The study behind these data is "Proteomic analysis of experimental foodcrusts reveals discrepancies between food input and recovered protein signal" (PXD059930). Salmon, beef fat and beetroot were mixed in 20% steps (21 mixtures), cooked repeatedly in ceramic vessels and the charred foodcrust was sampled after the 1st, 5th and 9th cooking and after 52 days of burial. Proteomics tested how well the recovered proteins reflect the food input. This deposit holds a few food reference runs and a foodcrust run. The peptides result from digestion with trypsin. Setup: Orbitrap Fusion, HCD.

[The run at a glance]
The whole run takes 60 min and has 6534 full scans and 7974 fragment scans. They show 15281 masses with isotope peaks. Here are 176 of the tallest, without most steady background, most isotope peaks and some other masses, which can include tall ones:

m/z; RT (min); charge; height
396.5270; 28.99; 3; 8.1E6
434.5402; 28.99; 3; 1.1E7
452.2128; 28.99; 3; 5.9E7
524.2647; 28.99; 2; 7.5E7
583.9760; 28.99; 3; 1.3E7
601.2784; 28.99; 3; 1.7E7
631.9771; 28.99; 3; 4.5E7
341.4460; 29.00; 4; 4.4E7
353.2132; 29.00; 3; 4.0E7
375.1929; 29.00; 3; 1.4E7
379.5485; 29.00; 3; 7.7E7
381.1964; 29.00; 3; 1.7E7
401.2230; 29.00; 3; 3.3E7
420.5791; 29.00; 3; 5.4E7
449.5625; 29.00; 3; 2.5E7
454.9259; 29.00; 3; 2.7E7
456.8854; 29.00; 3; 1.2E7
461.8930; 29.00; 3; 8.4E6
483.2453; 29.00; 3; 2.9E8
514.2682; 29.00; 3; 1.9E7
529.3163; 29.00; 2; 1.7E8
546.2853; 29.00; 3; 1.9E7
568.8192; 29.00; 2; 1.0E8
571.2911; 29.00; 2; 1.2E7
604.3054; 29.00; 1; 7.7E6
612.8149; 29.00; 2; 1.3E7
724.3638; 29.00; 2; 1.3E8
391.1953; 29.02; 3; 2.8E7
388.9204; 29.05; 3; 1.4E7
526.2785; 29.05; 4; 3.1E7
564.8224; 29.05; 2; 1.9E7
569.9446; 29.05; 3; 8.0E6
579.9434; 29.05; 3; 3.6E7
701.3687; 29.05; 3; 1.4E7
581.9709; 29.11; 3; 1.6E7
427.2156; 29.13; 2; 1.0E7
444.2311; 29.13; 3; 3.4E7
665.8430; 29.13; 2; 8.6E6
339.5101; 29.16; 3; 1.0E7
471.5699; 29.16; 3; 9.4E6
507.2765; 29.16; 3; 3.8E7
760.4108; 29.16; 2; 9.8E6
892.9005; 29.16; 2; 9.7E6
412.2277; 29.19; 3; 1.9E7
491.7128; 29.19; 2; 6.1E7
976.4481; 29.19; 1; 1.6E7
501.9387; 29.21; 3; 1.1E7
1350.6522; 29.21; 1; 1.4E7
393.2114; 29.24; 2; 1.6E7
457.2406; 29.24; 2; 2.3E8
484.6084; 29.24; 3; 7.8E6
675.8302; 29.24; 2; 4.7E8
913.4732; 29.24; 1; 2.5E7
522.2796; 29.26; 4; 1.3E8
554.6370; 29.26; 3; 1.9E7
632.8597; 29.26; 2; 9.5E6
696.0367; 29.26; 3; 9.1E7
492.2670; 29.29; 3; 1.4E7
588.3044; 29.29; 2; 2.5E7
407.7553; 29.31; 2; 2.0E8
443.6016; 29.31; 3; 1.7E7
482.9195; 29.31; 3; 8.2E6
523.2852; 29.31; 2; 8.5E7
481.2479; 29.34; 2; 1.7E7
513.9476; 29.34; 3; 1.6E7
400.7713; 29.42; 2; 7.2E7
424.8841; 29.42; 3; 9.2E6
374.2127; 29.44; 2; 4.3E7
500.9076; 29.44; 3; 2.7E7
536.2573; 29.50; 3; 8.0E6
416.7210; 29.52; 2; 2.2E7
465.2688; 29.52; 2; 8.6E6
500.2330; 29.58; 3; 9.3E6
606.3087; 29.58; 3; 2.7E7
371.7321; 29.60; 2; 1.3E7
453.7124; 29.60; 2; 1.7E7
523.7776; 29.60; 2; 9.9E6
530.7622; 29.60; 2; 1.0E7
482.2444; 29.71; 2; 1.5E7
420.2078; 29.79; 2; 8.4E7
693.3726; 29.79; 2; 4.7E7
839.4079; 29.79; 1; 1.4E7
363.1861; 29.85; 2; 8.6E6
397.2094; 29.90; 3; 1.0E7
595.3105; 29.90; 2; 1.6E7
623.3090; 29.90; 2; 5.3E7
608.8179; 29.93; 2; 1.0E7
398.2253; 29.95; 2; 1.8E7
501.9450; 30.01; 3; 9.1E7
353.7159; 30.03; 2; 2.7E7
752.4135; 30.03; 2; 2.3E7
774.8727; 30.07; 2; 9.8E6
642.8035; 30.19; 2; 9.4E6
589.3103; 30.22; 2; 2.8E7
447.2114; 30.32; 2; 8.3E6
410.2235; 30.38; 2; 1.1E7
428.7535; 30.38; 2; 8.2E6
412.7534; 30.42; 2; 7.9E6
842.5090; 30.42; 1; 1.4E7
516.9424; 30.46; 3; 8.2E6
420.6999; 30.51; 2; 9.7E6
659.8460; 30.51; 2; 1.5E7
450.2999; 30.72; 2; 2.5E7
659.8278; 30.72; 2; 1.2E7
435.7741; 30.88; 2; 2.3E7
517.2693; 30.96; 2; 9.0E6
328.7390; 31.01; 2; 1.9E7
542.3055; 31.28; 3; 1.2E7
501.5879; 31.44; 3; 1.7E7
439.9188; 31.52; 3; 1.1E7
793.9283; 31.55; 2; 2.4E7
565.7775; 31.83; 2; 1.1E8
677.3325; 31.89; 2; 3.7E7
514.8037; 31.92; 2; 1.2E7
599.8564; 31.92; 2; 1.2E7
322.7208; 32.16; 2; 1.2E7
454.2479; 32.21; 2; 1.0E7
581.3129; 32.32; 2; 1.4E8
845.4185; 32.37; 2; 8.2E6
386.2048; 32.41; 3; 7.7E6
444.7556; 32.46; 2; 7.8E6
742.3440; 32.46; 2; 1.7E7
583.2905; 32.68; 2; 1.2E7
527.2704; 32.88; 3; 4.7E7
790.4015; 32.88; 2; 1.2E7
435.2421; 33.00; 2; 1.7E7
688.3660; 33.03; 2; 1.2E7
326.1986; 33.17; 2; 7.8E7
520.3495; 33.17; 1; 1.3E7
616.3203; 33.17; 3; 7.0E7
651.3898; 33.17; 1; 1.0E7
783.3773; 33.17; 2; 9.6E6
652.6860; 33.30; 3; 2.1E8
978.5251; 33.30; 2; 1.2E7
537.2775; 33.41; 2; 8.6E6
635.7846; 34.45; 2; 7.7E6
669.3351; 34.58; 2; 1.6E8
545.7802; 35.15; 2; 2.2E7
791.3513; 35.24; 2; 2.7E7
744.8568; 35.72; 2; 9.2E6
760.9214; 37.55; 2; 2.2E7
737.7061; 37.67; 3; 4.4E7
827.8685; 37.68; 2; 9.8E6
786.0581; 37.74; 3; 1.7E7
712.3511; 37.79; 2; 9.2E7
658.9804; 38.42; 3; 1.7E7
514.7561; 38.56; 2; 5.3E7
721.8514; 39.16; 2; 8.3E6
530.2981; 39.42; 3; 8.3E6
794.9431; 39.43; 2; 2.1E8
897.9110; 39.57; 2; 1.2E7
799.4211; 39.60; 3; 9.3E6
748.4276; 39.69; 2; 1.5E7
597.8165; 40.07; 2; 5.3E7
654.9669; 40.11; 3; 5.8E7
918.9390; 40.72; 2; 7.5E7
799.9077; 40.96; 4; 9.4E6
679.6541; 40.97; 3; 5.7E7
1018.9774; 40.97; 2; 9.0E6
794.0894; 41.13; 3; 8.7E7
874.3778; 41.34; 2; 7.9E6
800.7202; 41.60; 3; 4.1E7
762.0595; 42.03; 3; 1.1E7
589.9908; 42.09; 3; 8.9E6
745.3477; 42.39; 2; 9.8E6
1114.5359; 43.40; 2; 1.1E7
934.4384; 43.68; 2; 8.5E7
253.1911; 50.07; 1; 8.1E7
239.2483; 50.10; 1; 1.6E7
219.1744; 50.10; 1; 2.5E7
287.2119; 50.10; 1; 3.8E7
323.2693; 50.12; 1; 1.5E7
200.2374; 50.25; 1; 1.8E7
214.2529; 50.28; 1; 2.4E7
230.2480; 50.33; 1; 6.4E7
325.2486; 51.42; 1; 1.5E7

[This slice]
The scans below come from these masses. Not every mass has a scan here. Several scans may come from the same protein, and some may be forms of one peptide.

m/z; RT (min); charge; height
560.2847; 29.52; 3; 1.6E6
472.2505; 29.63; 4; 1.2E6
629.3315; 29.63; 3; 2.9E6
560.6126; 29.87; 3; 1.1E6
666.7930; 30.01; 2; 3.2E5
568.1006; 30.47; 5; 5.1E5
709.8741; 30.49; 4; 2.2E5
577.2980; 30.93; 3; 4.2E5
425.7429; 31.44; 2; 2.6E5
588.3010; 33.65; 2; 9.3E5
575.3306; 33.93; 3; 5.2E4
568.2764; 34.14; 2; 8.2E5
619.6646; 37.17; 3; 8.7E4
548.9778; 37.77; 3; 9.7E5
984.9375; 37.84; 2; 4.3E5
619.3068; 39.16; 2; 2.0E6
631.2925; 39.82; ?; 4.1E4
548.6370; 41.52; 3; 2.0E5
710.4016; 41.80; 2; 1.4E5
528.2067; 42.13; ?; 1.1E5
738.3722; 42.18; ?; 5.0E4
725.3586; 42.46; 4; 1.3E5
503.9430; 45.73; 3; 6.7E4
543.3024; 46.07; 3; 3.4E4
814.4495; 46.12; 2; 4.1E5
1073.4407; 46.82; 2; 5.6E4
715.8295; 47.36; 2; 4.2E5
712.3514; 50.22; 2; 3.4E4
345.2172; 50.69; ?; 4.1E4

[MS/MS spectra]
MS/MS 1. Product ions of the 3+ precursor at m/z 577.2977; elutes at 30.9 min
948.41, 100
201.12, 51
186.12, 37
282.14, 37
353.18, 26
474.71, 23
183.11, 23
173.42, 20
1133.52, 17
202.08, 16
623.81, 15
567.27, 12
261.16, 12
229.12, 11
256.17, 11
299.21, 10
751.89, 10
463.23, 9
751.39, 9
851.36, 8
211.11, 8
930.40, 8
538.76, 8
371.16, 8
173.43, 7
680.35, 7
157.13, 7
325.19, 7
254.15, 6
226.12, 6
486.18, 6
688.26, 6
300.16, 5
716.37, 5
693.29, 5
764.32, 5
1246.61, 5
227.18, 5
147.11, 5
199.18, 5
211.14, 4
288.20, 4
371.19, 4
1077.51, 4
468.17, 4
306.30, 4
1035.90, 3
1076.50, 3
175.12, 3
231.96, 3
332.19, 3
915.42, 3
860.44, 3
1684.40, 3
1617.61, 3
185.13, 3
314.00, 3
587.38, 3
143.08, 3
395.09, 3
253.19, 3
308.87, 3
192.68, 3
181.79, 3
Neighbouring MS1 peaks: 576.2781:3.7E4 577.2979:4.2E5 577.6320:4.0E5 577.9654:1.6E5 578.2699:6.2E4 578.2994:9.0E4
Putative peptide: EVAAILGKPSADDMANK - confident
Protein: Myosin light chain 3, skeletal muscle isoform (LOC106575818, B5DGT2, Salmo salar)
Interpreted peaks:
948.41,y9
201.12,a2
186.12,GK internal
282.14,b3-H2O
353.18,b4-H2O
474.71,y9^2
1133.52,y11
623.81,y12^2
567.27,y11^2
261.16,y2
229.12,b2
256.17,AAI internal
299.21,LGK internal
751.89,y15^2+i
463.23,y4
751.39,y15^2
851.36,y8
211.11,b2-H2O
930.40,y9-H2O
538.76,y10^2
371.16,PSAD internal
680.35,y13^2
157.13,AI-CO internal
486.18,PSADD internal
300.16,b3
693.29,y6
764.32,y7
1246.61,y12
227.18,IL internal
147.11,y1
199.18,IL-CO internal
371.19,b4
1077.51,y10+i
1076.50,y10
332.19,y3
185.13,AI internal
143.08,AA internal

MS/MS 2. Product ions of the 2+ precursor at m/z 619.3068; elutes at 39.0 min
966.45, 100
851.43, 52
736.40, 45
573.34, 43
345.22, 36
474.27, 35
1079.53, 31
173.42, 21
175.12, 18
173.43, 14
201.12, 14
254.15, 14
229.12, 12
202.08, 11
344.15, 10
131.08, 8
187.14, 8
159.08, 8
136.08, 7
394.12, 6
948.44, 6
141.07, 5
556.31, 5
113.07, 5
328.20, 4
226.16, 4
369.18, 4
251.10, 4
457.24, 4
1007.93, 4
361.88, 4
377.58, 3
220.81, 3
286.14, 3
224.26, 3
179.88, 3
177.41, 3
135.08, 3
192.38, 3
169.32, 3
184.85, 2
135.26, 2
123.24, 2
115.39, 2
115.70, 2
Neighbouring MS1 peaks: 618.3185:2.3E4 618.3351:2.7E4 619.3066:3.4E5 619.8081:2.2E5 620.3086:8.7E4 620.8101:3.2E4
Putative peptide: GTLDDYVEGLR - confident
Protein: Myosin light chain 3, skeletal muscle isoform (LOC106575818, B5DGT2, Salmo salar)
Interpreted peaks:
966.45,y8
851.43,y7
736.40,y6
573.34,y5
345.22,y3
474.27,y4
1079.53,y9
175.12,y1
201.12,LD-CO internal
254.15,b3-H2O
229.12,LD internal
344.15,LDD internal
131.08,a2
159.08,b2
136.08,imm(Y)
394.12,DDY internal
948.44,y8-H2O
141.07,b2-H2O
556.31,y5-NH3
328.20,y3-NH3
369.18,b4-H2O
457.24,y4-NH3
286.14,VEG internal

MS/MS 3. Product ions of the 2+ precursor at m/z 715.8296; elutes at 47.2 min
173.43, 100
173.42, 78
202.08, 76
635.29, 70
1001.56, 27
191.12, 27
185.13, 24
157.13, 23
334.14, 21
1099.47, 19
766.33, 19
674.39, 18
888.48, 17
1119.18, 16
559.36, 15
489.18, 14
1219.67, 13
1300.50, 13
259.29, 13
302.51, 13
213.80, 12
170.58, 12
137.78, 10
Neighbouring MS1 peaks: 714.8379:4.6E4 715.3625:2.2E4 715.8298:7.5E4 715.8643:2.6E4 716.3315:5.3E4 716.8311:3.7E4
Putative peptide: LAFADFMPMMEK - fairly confident
Protein: Myosin light chain 3, skeletal muscle isoform (LOC106575818, B5DGT2, Salmo salar)
Interpreted peaks:
635.29,y5
185.13,b2
157.13,a2
334.14,FAD internal
1099.47,y9
766.33,y6
489.18,PMME internal

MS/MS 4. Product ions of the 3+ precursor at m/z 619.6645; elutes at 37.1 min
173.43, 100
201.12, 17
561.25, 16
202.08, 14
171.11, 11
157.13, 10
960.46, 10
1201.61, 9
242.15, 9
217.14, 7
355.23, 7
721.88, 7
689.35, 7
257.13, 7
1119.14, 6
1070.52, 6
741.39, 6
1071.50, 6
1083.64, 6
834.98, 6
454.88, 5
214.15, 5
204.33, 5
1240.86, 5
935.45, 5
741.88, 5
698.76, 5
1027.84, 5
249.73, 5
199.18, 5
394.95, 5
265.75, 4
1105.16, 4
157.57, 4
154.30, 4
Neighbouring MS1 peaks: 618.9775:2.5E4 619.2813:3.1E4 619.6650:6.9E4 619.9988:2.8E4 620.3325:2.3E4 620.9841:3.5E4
Putative peptide: AVMIQLLQGDVKPSKDD - fairly confident
Protein: Phosphorylase b kinase regulatory subunit (LOC106587291, A0A1S3PTJ6, Salmo salar)
Interpreted peaks:
561.25,y5
171.11,b2
960.46,y9
1201.61,y11
355.23,IQL internal
721.88,y13^2
689.35,y6
1070.52,y10-H2O
1071.50,y10-NH3

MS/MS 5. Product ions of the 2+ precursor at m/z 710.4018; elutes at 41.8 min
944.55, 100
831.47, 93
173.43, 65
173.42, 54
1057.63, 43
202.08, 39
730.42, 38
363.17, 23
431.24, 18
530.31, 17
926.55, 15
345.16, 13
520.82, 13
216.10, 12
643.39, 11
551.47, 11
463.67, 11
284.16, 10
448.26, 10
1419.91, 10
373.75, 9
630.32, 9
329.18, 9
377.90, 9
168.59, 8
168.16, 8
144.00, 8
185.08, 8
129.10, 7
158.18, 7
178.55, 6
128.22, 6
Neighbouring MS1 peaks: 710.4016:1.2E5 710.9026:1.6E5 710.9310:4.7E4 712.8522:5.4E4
Putative peptide: FSQILTSLVQGAR - confident
Protein: Annexin (anxa6, A0A1S3SWQ7, Salmo salar)
Interpreted peaks:
944.55,y9
831.47,y8
1057.63,y10
730.42,y7
363.17,b3
431.24,y4
530.31,y5
345.16,b3-H2O
216.10,SQ internal
643.39,y6
329.18,SQI internal

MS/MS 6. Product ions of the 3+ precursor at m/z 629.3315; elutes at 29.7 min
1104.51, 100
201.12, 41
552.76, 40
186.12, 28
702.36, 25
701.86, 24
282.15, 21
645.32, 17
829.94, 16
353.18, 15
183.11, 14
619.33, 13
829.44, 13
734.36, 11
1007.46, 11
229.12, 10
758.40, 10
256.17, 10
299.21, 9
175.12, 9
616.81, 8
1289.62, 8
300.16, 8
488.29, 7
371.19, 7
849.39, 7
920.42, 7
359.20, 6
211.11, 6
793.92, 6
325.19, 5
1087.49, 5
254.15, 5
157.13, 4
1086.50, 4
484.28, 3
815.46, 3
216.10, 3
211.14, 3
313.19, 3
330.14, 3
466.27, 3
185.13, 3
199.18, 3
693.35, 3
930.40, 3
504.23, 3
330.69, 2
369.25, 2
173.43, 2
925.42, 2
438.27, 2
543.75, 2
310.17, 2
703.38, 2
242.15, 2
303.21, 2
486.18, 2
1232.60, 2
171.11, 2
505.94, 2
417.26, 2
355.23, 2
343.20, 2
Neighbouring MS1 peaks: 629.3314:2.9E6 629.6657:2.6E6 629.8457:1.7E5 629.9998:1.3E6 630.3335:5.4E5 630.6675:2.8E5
Compared with scan 1, the neutral mass is about 156.10 Da heavier. Recurring here: that scan's b2, b3 and b4. Moved by the same mass: scan 1's y1 to 303.21 (y2 here), y2 to 417.26 (y3 here), y3 to 488.29 (y4 here), y4 to 619.33 (y5 here), y6 to 849.39 (y7 here).
Putative peptide: EVAAILGKPSADDMANKR - confident
Protein: Myosin light chain 3, skeletal muscle isoform (LOC106575818, B5DGT2, Salmo salar)
Interpreted peaks:
1104.51,y10
201.12,a2
552.76,y10^2
186.12,GK internal
702.36,y13^2+i
701.86,y13^2
282.15,b3-H2O
645.32,y12^2
829.94,y16^2+i
353.18,b4-H2O
619.33,y5
829.44,y16^2
734.36,y6
1007.46,y9
229.12,b2
758.40,y14^2
256.17,AAI internal
299.21,LGK internal
175.12,y1
616.81,y11^2
1289.62,y12
300.16,b3
488.29,y4
371.19,b4
849.39,y7
920.42,y8
211.11,b2-H2O
793.92,y15^2
1087.49,y10-NH3
157.13,AI-CO internal
1086.50,y10-H2O
484.28,b5
313.19,KPS internal
466.27,b5-H2O
185.13,AI internal
693.35,y13-NH3^2
504.23,y9^2
369.25,AAIL internal
543.75,y10-H2O^2
310.17,y5^2
242.15,VAA internal
303.21,y2
486.18,PSADD internal
1232.60,y11
171.11,VA internal
417.26,y3
355.23,VAAI internal
343.20,a4

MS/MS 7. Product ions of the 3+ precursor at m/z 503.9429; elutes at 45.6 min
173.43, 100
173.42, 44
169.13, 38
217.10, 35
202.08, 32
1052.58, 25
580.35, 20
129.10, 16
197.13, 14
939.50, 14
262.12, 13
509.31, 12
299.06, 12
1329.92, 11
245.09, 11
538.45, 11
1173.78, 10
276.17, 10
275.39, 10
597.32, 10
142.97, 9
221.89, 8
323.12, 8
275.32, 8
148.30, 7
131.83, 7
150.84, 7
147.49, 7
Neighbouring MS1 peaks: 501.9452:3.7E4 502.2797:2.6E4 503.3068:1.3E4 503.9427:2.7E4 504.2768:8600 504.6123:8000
Putative peptide: FNPVLDMLASFKK - fairly confident
Protein: Phosphorylase b kinase regulatory subunit (LOC106587291, A0A1S3PTJ6, Salmo salar)
Interpreted peaks:
1052.58,y9
580.35,y5
129.10,y1-H2O
939.50,y8
262.12,b2
509.31,y4
245.09,b2-NH3

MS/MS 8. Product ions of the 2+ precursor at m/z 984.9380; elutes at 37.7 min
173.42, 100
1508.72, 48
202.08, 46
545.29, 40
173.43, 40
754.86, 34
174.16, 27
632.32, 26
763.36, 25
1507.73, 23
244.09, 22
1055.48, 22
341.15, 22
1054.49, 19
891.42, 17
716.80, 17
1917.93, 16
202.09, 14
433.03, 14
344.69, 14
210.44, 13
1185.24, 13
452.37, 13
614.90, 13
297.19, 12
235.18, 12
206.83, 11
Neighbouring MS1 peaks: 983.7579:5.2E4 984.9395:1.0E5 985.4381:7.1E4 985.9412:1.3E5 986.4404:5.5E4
Putative peptide: AGDMSPQDIYQMSPSDVK - fairly confident
Protein: Phosphorylase b kinase regulatory subunit (LOC106587291, A0A1S3PTJ6, Salmo salar)
Interpreted peaks:
545.29,y5
632.32,y6
763.36,y7
244.09,b3
1055.48,y9+i
341.15,PQD internal
1054.49,y9
891.42,y8

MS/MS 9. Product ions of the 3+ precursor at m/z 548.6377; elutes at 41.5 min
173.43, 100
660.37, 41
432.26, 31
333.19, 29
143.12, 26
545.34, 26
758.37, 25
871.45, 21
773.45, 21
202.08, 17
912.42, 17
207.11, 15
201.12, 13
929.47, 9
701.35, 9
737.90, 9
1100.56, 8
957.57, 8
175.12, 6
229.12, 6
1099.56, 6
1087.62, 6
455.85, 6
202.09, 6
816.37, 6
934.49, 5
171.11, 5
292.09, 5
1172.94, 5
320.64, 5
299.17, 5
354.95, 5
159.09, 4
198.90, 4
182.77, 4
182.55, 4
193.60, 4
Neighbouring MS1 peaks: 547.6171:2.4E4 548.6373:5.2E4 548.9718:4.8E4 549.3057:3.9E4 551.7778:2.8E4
Putative peptide: GIGSDKEAILDLVTGR - confident
Protein: Annexin (anxa6, A0A1S3SWQ7, Salmo salar)
Interpreted peaks:
660.37,y6
432.26,y4
333.19,y3
143.12,a2
545.34,y5
758.37,b8
871.45,b9
773.45,y7
201.12,VT internal
1100.56,b11+i
957.57,y9
175.12,y1
229.12,LD internal
1099.56,b11
171.11,b2

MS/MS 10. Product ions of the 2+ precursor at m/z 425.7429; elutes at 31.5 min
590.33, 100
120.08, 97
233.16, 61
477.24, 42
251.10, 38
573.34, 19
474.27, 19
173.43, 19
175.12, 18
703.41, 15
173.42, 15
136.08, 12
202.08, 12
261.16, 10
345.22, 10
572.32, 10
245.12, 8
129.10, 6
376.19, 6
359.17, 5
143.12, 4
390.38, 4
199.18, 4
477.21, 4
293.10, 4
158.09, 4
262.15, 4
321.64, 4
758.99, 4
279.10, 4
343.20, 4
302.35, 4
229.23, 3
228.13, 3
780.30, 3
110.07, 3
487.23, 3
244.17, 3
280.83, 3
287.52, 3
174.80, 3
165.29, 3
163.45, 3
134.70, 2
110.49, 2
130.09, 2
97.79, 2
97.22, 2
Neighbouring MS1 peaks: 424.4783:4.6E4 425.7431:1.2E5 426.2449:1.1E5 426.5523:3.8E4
Putative peptide: FLLTNSR - doubtful; FILTNSR - doubtful; FLITNSR - doubtful
Protein: Uroplakin-3b (UPK3B, Q864V4, Bos taurus)
Interpreted peaks for the first candidate:
590.33,y5
120.08,imm(F)
233.16,a2
477.24,y4
175.12,y1
703.41,y6
261.16,b2
245.12,y2-NH3
376.19,y3
359.17,y3-NH3
158.09,y1-NH3
262.15,y2
343.20,y6-H2O^2

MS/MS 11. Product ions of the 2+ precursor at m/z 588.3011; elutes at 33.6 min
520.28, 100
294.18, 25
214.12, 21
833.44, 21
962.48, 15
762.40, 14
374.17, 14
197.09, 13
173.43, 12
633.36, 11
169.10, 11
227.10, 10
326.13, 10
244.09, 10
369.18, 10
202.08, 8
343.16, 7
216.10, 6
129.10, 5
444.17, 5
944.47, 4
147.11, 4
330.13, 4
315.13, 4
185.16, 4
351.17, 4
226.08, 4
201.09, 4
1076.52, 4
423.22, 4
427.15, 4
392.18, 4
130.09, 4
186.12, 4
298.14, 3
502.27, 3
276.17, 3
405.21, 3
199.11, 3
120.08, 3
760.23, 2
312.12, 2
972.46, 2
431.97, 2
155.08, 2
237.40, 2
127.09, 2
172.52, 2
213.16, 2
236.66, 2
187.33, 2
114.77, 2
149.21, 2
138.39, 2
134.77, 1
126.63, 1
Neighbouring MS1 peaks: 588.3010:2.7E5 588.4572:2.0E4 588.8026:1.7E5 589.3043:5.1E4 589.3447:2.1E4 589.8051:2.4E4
Putative peptide: VNEAEIPEFK - confident
Protein: Phosphorylase b kinase regulatory subunit (LOC106587291, A0A1S3PTJ6, Salmo salar)
Interpreted peaks:
520.28,y4
294.18,y2
214.12,b2
833.44,y7
962.48,y8
762.40,y6
374.17,PEF internal
197.09,b2-NH3
633.36,y5
227.10,PE internal
326.13,b3-NH3
244.09,NE internal
343.16,b3
216.10,NE-CO internal
129.10,y1-H2O
444.17,NEAE internal
944.47,y8-H2O
147.11,y1
330.13,EAE internal
315.13,NEA internal
226.08,NE-H2O internal
201.09,EA internal
1076.52,y9
423.22,y3
130.09,y1-NH3
186.12,a2
502.27,y4-H2O
276.17,y2-H2O
405.21,y3-H2O
199.11,PE-CO internal
120.08,imm(F)
312.12,EAE-H2O internal

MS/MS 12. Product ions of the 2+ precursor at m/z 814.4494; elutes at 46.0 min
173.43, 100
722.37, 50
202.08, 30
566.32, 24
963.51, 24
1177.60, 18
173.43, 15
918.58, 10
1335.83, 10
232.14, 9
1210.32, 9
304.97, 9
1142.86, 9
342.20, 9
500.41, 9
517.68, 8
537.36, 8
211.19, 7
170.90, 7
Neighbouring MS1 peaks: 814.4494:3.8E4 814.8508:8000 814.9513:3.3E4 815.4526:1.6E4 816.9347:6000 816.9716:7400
Putative peptide: (pyro)-QLLLDVLQPQQHGR - fairly confident
Protein: Phosphorylase b kinase regulatory subunit (LOC106587291, A0A1S3PTJ6, Salmo salar)
Interpreted peaks:
722.37,y6
566.32,b5
963.51,y8
1177.60,y10
232.14,y2
342.20,LLD internal

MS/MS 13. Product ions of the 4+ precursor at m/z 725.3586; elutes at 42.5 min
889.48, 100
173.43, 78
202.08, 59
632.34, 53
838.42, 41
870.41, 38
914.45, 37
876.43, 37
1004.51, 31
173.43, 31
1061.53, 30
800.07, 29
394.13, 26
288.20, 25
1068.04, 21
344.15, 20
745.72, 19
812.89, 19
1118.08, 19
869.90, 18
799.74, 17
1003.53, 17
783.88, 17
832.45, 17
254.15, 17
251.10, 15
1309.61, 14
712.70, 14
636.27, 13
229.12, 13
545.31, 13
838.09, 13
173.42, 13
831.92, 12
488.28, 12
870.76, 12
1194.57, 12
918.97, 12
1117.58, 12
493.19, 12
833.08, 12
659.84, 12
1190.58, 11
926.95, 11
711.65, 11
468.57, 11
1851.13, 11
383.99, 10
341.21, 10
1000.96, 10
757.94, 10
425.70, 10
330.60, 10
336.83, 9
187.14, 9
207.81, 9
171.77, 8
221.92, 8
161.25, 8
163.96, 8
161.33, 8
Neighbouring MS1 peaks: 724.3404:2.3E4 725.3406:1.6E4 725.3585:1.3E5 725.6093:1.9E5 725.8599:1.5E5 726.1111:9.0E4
Putative peptide: GTLDDYVEGLRVFDKEGN(deam)GTVSGAELR - confident
Protein: Myosin light chain 3, skeletal muscle isoform (LOC106575818, B5DGT2, Salmo salar)
Interpreted peaks:
889.48,y9
632.34,y6
876.43,y24^3
1004.51,y10
1061.53,y11
800.07,y22^3+i
394.13,DDY internal
288.20,y2
1068.04,y20^2
344.15,LDD internal
1118.08,y21^2+i
799.74,y22^3
1003.53,y19^2
832.45,y8
254.15,b3-H2O
545.31,y5
838.09,y23^3
488.28,y4
1117.58,y21^2
493.19,DDYV internal
659.84,b12^2
1190.58,y12

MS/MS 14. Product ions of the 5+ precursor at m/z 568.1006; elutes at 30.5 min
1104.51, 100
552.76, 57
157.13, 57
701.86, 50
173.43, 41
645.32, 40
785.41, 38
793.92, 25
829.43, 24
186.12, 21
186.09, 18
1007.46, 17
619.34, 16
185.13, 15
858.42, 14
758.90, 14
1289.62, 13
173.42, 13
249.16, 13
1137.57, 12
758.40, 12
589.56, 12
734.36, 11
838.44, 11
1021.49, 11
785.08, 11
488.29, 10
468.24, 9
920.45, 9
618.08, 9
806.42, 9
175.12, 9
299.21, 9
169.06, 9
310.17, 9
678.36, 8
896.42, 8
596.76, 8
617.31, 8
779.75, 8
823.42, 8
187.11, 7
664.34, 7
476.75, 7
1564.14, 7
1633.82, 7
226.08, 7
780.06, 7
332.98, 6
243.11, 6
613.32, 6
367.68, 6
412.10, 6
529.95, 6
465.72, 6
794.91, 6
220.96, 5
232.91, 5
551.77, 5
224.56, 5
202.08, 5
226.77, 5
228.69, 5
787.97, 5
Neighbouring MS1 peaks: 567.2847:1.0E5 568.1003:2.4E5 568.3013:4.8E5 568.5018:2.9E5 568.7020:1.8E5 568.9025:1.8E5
Compared with scan 6, the neutral mass is about 950.49 Da heavier. The peaks in common include that scan's y10, y10^2, y12, y12^2, y13^2, y14^2, y15^2 and y16^2.
Putative peptide: ALGQNPQNKEVAAILGKPSADDMANKR - confident
Protein: Myosin light chain 3, skeletal muscle isoform (LOC106575818, B5DGT2, Salmo salar)
Interpreted peaks:
1104.51,y10
552.76,y10^2
157.13,a2
701.86,y13^2
645.32,y12^2
785.41,y15-NH3^2
793.92,y15^2
829.43,y16^2
186.12,GK internal
186.09,GQ internal
1007.46,y9
619.34,y5
185.13,b2
758.90,y14^2+i
1289.62,y12
758.40,y14^2
734.36,y6
785.08,y22^3
488.29,y4
468.24,y13^3
175.12,y1
299.21,LGK internal
310.17,y5^2
617.31,b12-NH3^2
243.11,QN internal
367.68,y6^2

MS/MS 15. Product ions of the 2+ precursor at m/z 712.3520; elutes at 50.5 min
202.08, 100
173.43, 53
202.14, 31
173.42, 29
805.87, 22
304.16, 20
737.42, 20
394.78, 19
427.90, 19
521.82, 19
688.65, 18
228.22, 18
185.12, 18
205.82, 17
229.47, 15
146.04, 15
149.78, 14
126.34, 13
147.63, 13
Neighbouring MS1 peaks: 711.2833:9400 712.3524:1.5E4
Putative peptide: not identified

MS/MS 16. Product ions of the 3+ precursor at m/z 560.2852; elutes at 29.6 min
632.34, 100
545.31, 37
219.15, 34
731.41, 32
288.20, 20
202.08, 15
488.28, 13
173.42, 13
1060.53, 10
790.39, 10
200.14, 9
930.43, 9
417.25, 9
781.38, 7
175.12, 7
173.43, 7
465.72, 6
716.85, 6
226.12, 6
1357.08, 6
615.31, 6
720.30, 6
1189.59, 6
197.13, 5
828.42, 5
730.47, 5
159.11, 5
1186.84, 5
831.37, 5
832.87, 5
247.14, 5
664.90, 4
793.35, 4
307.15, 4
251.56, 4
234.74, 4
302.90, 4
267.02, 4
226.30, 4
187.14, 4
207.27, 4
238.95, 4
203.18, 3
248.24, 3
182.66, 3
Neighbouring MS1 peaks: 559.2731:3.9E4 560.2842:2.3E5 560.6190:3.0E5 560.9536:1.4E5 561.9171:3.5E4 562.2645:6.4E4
Against scan 13, the neutral mass is about 1219.57 Da lighter. Recurring here: scan 13's y2, y4, y5 and y6.
Putative peptide: VFDKEGNGTVSGAELR - confident
Protein: Myosin light chain 3, skeletal muscle isoform (LOC106575818, B5DGT2, Salmo salar)
Interpreted peaks:
632.34,y6
545.31,y5
219.15,a2
731.41,y7
288.20,y2
488.28,y4
790.39,y15^2
930.43,b9-H2O
417.25,y3
781.38,y15-H2O^2
175.12,y1
465.72,b9-H2O^2
716.85,y14^2
615.31,y6-NH3
1189.59,y12
247.14,b2

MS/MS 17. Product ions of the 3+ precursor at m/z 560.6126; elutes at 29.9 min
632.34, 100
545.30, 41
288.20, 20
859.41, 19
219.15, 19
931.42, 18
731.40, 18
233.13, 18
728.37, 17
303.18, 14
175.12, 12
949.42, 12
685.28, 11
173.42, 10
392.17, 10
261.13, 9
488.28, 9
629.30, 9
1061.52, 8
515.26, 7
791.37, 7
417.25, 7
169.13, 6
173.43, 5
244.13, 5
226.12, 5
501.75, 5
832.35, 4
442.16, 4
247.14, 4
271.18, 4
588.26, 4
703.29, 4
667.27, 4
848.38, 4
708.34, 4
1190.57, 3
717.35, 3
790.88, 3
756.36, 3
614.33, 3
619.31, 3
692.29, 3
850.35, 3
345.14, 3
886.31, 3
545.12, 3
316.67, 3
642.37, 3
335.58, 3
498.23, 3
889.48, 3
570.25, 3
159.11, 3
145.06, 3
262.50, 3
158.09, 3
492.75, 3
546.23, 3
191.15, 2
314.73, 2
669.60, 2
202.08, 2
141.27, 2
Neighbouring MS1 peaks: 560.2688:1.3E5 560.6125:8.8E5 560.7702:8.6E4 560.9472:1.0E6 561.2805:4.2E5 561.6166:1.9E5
Against scan 16, the neutral mass is about 0.98 Da heavier. Shared peaks include scan 16's b2, y1, y2, y3, y4, y5, y6 and y7. Shifted by that mass, divided by the ion's charge: scan 16's y12 to 1190.57, y14^2 to 717.35, y15^2 to 790.88.
Putative peptide: VFDKEGN(deam)GTVSGAELR - confident
Protein: Myosin light chain 3, skeletal muscle isoform (LOC106575818, B5DGT2, Salmo salar)
Interpreted peaks:
632.34,y6
545.30,y5
288.20,y2
219.15,a2
931.42,b9-H2O
731.40,y7
175.12,y1
949.42,b9
488.28,y4
1061.52,y11
417.25,y3
244.13,DK internal
247.14,b2
271.18,y2-NH3
588.26,b12-NH3^2
848.38,b8
708.34,y14-H2O^2
1190.57,y12
717.35,y14^2
790.88,y15^2
614.33,y6-H2O
619.31,b5
345.14,SGAE internal
316.67,y6^2
889.48,y9
145.06,SG internal
158.09,y1-NH3

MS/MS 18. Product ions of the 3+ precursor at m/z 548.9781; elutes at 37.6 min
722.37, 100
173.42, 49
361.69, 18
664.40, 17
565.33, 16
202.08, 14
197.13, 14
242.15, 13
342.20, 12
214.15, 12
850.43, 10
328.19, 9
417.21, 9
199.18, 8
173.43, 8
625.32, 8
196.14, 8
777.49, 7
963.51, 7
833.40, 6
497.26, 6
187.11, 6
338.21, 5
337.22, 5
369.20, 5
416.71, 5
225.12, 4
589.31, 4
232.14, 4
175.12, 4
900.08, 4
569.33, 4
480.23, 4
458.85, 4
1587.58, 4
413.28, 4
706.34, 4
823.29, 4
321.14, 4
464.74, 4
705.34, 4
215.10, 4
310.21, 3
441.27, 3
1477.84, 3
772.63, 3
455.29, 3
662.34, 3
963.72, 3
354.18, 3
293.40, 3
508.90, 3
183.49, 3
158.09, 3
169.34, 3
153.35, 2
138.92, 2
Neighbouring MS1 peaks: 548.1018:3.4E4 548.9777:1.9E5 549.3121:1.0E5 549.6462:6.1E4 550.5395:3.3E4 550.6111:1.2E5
Against scan 12, this peptide measures about 17.03 Da heavier. The peaks in common include scan 12's y2, y6 and y8.
Putative peptide: QLLLDVLQPQQHGR - confident
Protein: Phosphorylase b kinase regulatory subunit (LOC106587291, A0A1S3PTJ6, Salmo salar)
Interpreted peaks:
722.37,y6
361.69,y6^2
664.40,b6-H2O
565.33,b5-H2O
242.15,b2
342.20,LLD internal
214.15,a2
850.43,y7
328.19,LDV internal
417.21,y7-NH3^2
625.32,y5
777.49,b7-H2O
963.51,y8
833.40,y7-NH3
497.26,y4
187.11,DV-CO internal
338.21,b3-NH3
337.22,b3-H2O
369.20,y3
225.12,b2-NH3
589.31,y10^2
232.14,y2
175.12,y1
480.23,y4-NH3
705.34,y6-NH3
215.10,DV internal
441.27,LLDV internal
455.29,LLLD internal
354.18,QPQ internal
158.09,y1-NH3

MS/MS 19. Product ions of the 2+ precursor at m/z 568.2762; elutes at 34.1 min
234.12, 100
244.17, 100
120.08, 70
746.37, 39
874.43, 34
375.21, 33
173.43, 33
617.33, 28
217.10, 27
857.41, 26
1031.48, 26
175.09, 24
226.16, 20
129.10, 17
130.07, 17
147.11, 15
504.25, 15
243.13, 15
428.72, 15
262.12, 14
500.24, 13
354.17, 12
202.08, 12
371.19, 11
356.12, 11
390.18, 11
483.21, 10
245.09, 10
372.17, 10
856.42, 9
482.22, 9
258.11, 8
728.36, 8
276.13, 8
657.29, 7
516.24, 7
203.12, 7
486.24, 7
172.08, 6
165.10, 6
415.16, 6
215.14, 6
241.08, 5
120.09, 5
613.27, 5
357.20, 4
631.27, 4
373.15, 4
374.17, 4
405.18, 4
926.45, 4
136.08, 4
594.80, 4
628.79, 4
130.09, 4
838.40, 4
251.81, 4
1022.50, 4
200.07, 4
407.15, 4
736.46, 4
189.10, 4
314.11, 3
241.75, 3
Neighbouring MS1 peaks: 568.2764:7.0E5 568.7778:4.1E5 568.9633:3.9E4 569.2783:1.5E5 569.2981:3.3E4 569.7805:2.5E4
Putative peptide: NFQELEMPK - confident
Protein: Phosphorylase b kinase regulatory subunit (LOC106587291, A0A1S3PTJ6, Salmo salar)
Interpreted peaks:
234.12,a2
244.17,y2
120.08,imm(F)
746.37,y6
874.43,y7
375.21,y3
617.33,y5
857.41,y7-NH3
226.16,y2-H2O
129.10,y1-H2O
147.11,y1
504.25,y4
243.13,EL internal
428.72,y7-H2O^2
262.12,b2
500.24,QELE internal
354.17,ELE-H2O internal
371.19,QEL internal
390.18,b3
245.09,b2-NH3
372.17,ELE internal
856.42,y7-H2O
258.11,QE internal
728.36,y6-H2O
276.13,FQ internal
486.24,y4-H2O
215.14,EL-CO internal
357.20,y3-H2O
373.15,b3-NH3
374.17,LEM internal
405.18,FQE internal
130.09,y1-NH3

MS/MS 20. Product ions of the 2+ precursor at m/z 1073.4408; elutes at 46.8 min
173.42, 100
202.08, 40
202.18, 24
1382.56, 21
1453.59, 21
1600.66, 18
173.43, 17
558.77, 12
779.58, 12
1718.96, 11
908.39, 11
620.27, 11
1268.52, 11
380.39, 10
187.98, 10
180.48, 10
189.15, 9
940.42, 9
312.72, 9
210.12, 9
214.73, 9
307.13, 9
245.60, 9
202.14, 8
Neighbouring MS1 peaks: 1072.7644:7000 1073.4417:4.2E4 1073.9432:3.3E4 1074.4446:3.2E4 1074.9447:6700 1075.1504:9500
Putative peptide: EGPDFFANDETLMEDMER - tentative
Protein: Phosphorylase b kinase regulatory subunit (LOC106587291, A0A1S3PTJ6, Salmo salar), if the peptide is right
Interpreted peaks:
1382.56,y11
1453.59,y12
1600.66,y13
1268.52,y10

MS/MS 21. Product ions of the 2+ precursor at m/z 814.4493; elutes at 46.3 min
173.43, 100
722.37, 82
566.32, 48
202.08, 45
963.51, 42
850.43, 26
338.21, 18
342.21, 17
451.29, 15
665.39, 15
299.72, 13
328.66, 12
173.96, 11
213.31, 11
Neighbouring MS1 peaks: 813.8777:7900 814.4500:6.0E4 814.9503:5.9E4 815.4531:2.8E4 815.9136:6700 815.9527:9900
The same precursor as scan 12 and at about the same time. Recurring here: scan 12's b5, y6 and y8.
Putative peptide: (pyro)-QLLLDVLQPQQHGR - fairly confident
Protein: Phosphorylase b kinase regulatory subunit (LOC106587291, A0A1S3PTJ6, Salmo salar)
Interpreted peaks:
722.37,y6
566.32,b5
963.51,y8
850.43,y7
338.21,b3
342.21,LLD internal
451.29,b4
665.39,b6

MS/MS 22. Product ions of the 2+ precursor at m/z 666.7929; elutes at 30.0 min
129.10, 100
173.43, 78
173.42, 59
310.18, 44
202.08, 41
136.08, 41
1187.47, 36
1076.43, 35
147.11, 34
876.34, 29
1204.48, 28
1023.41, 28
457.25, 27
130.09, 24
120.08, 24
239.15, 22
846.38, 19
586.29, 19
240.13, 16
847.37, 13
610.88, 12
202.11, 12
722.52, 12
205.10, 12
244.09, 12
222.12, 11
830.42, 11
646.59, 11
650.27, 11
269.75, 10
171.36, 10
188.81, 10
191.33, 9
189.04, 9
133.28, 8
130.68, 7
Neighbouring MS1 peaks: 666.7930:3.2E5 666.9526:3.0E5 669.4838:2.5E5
Putative peptide: KQDDMEEFYK - confident
Protein: Phosphorylase b kinase regulatory subunit (LOC106587291, A0A1S3PTJ6, Salmo salar)
Interpreted peaks:
129.10,y1-H2O
310.18,y2
136.08,imm(Y)
1187.47,y9-NH3
1076.43,y8
147.11,y1
876.34,b7
1204.48,y9
1023.41,b8
457.25,y3
130.09,y1-NH3
120.08,imm(F)
239.15,b2-H2O
846.38,y6
586.29,y4
240.13,b2-NH3
244.09,QD internal

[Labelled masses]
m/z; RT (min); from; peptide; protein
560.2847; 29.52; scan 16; VFDKEGNGTVSGAELR; Myosin light chain 3, skeletal muscle isoform (B5DGT2)
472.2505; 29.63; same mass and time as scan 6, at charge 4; EVAAILGKPSADDMANKR; Myosin light chain 3, skeletal muscle isoform (B5DGT2)
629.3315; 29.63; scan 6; EVAAILGKPSADDMANKR; Myosin light chain 3, skeletal muscle isoform (B5DGT2)
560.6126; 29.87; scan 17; VFDKEGN(deam)GTVSGAELR; Myosin light chain 3, skeletal muscle isoform (B5DGT2)
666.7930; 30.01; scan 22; KQDDMEEFYK; Phosphorylase b kinase regulatory subunit (A0A1S3PTJ6)
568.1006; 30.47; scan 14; ALGQNPQNKEVAAILGKPSADDMANKR; Myosin light chain 3, skeletal muscle isoform (B5DGT2)
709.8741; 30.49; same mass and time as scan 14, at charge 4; ALGQNPQNKEVAAILGKPSADDMANKR; Myosin light chain 3, skeletal muscle isoform (B5DGT2)
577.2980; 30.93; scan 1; EVAAILGKPSADDMANK; Myosin light chain 3, skeletal muscle isoform (B5DGT2)
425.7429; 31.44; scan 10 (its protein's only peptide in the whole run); FLLTNSR (I or L uncertain); UPK3B (rests on one peptide)
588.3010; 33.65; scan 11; VNEAEIPEFK; Phosphorylase b kinase regulatory subunit (A0A1S3PTJ6)
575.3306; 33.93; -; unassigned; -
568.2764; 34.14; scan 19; NFQELEMPK; Phosphorylase b kinase regulatory subunit (A0A1S3PTJ6)
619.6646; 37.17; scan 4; AVMIQLLQGDVKPSKDD; Phosphorylase b kinase regulatory subunit (A0A1S3PTJ6)
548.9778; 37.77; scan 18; QLLLDVLQPQQHGR; Phosphorylase b kinase regulatory subunit (A0A1S3PTJ6)
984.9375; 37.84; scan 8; AGDMSPQDIYQMSPSDVK; Phosphorylase b kinase regulatory subunit (A0A1S3PTJ6)
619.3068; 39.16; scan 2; GTLDDYVEGLR; Myosin light chain 3, skeletal muscle isoform (B5DGT2)
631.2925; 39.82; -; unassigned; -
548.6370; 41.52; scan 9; GIGSDKEAILDLVTGR; anxa6
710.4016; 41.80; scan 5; FSQILTSLVQGAR; anxa6
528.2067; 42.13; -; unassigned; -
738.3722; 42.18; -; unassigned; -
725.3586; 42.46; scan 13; GTLDDYVEGLRVFDKEGN(deam)GTVSGAELR; Myosin light chain 3, skeletal muscle isoform (B5DGT2)
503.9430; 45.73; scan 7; FNPVLDMLASFKK; Phosphorylase b kinase regulatory subunit (A0A1S3PTJ6)
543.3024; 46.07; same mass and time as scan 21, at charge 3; (pyro)-QLLLDVLQPQQHGR; Phosphorylase b kinase regulatory subunit (A0A1S3PTJ6)
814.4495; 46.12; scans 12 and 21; (pyro)-QLLLDVLQPQQHGR; Phosphorylase b kinase regulatory subunit (A0A1S3PTJ6)
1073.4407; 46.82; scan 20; EGPDFFANDETLMEDMER (uncertain); Phosphorylase b kinase regulatory subunit (A0A1S3PTJ6), if the peptide is right
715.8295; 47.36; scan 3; LAFADFMPMMEK; Myosin light chain 3, skeletal muscle isoform (B5DGT2)
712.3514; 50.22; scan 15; unassigned; -
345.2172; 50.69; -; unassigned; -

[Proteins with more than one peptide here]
- Scans 1, 2, 3, 6, 13, 14, 16 and 17: 7 peptides of Myosin light chain 3, skeletal muscle isoform (LOC106575818, B5DGT2, Salmo salar). These scans cover residues 49-87 and 94-120 of its 161 residues.
- Scans 4, 7, 8, 11, 12, 18, 19, 21 and 22: 7 peptides of Phosphorylase b kinase regulatory subunit (LOC106587291, A0A1S3PTJ6, Salmo salar). These scans cover residues 660-672, 702-720, 917-948, 1072-1081 and 1097-1113 of its 1118 residues. Scan 20 may belong here too.
- Scans 5 and 9: 2 peptides of Annexin (anxa6, A0A1S3SWQ7, Salmo salar). These scans cover residues 30-45 and 492-504 of its 667 residues.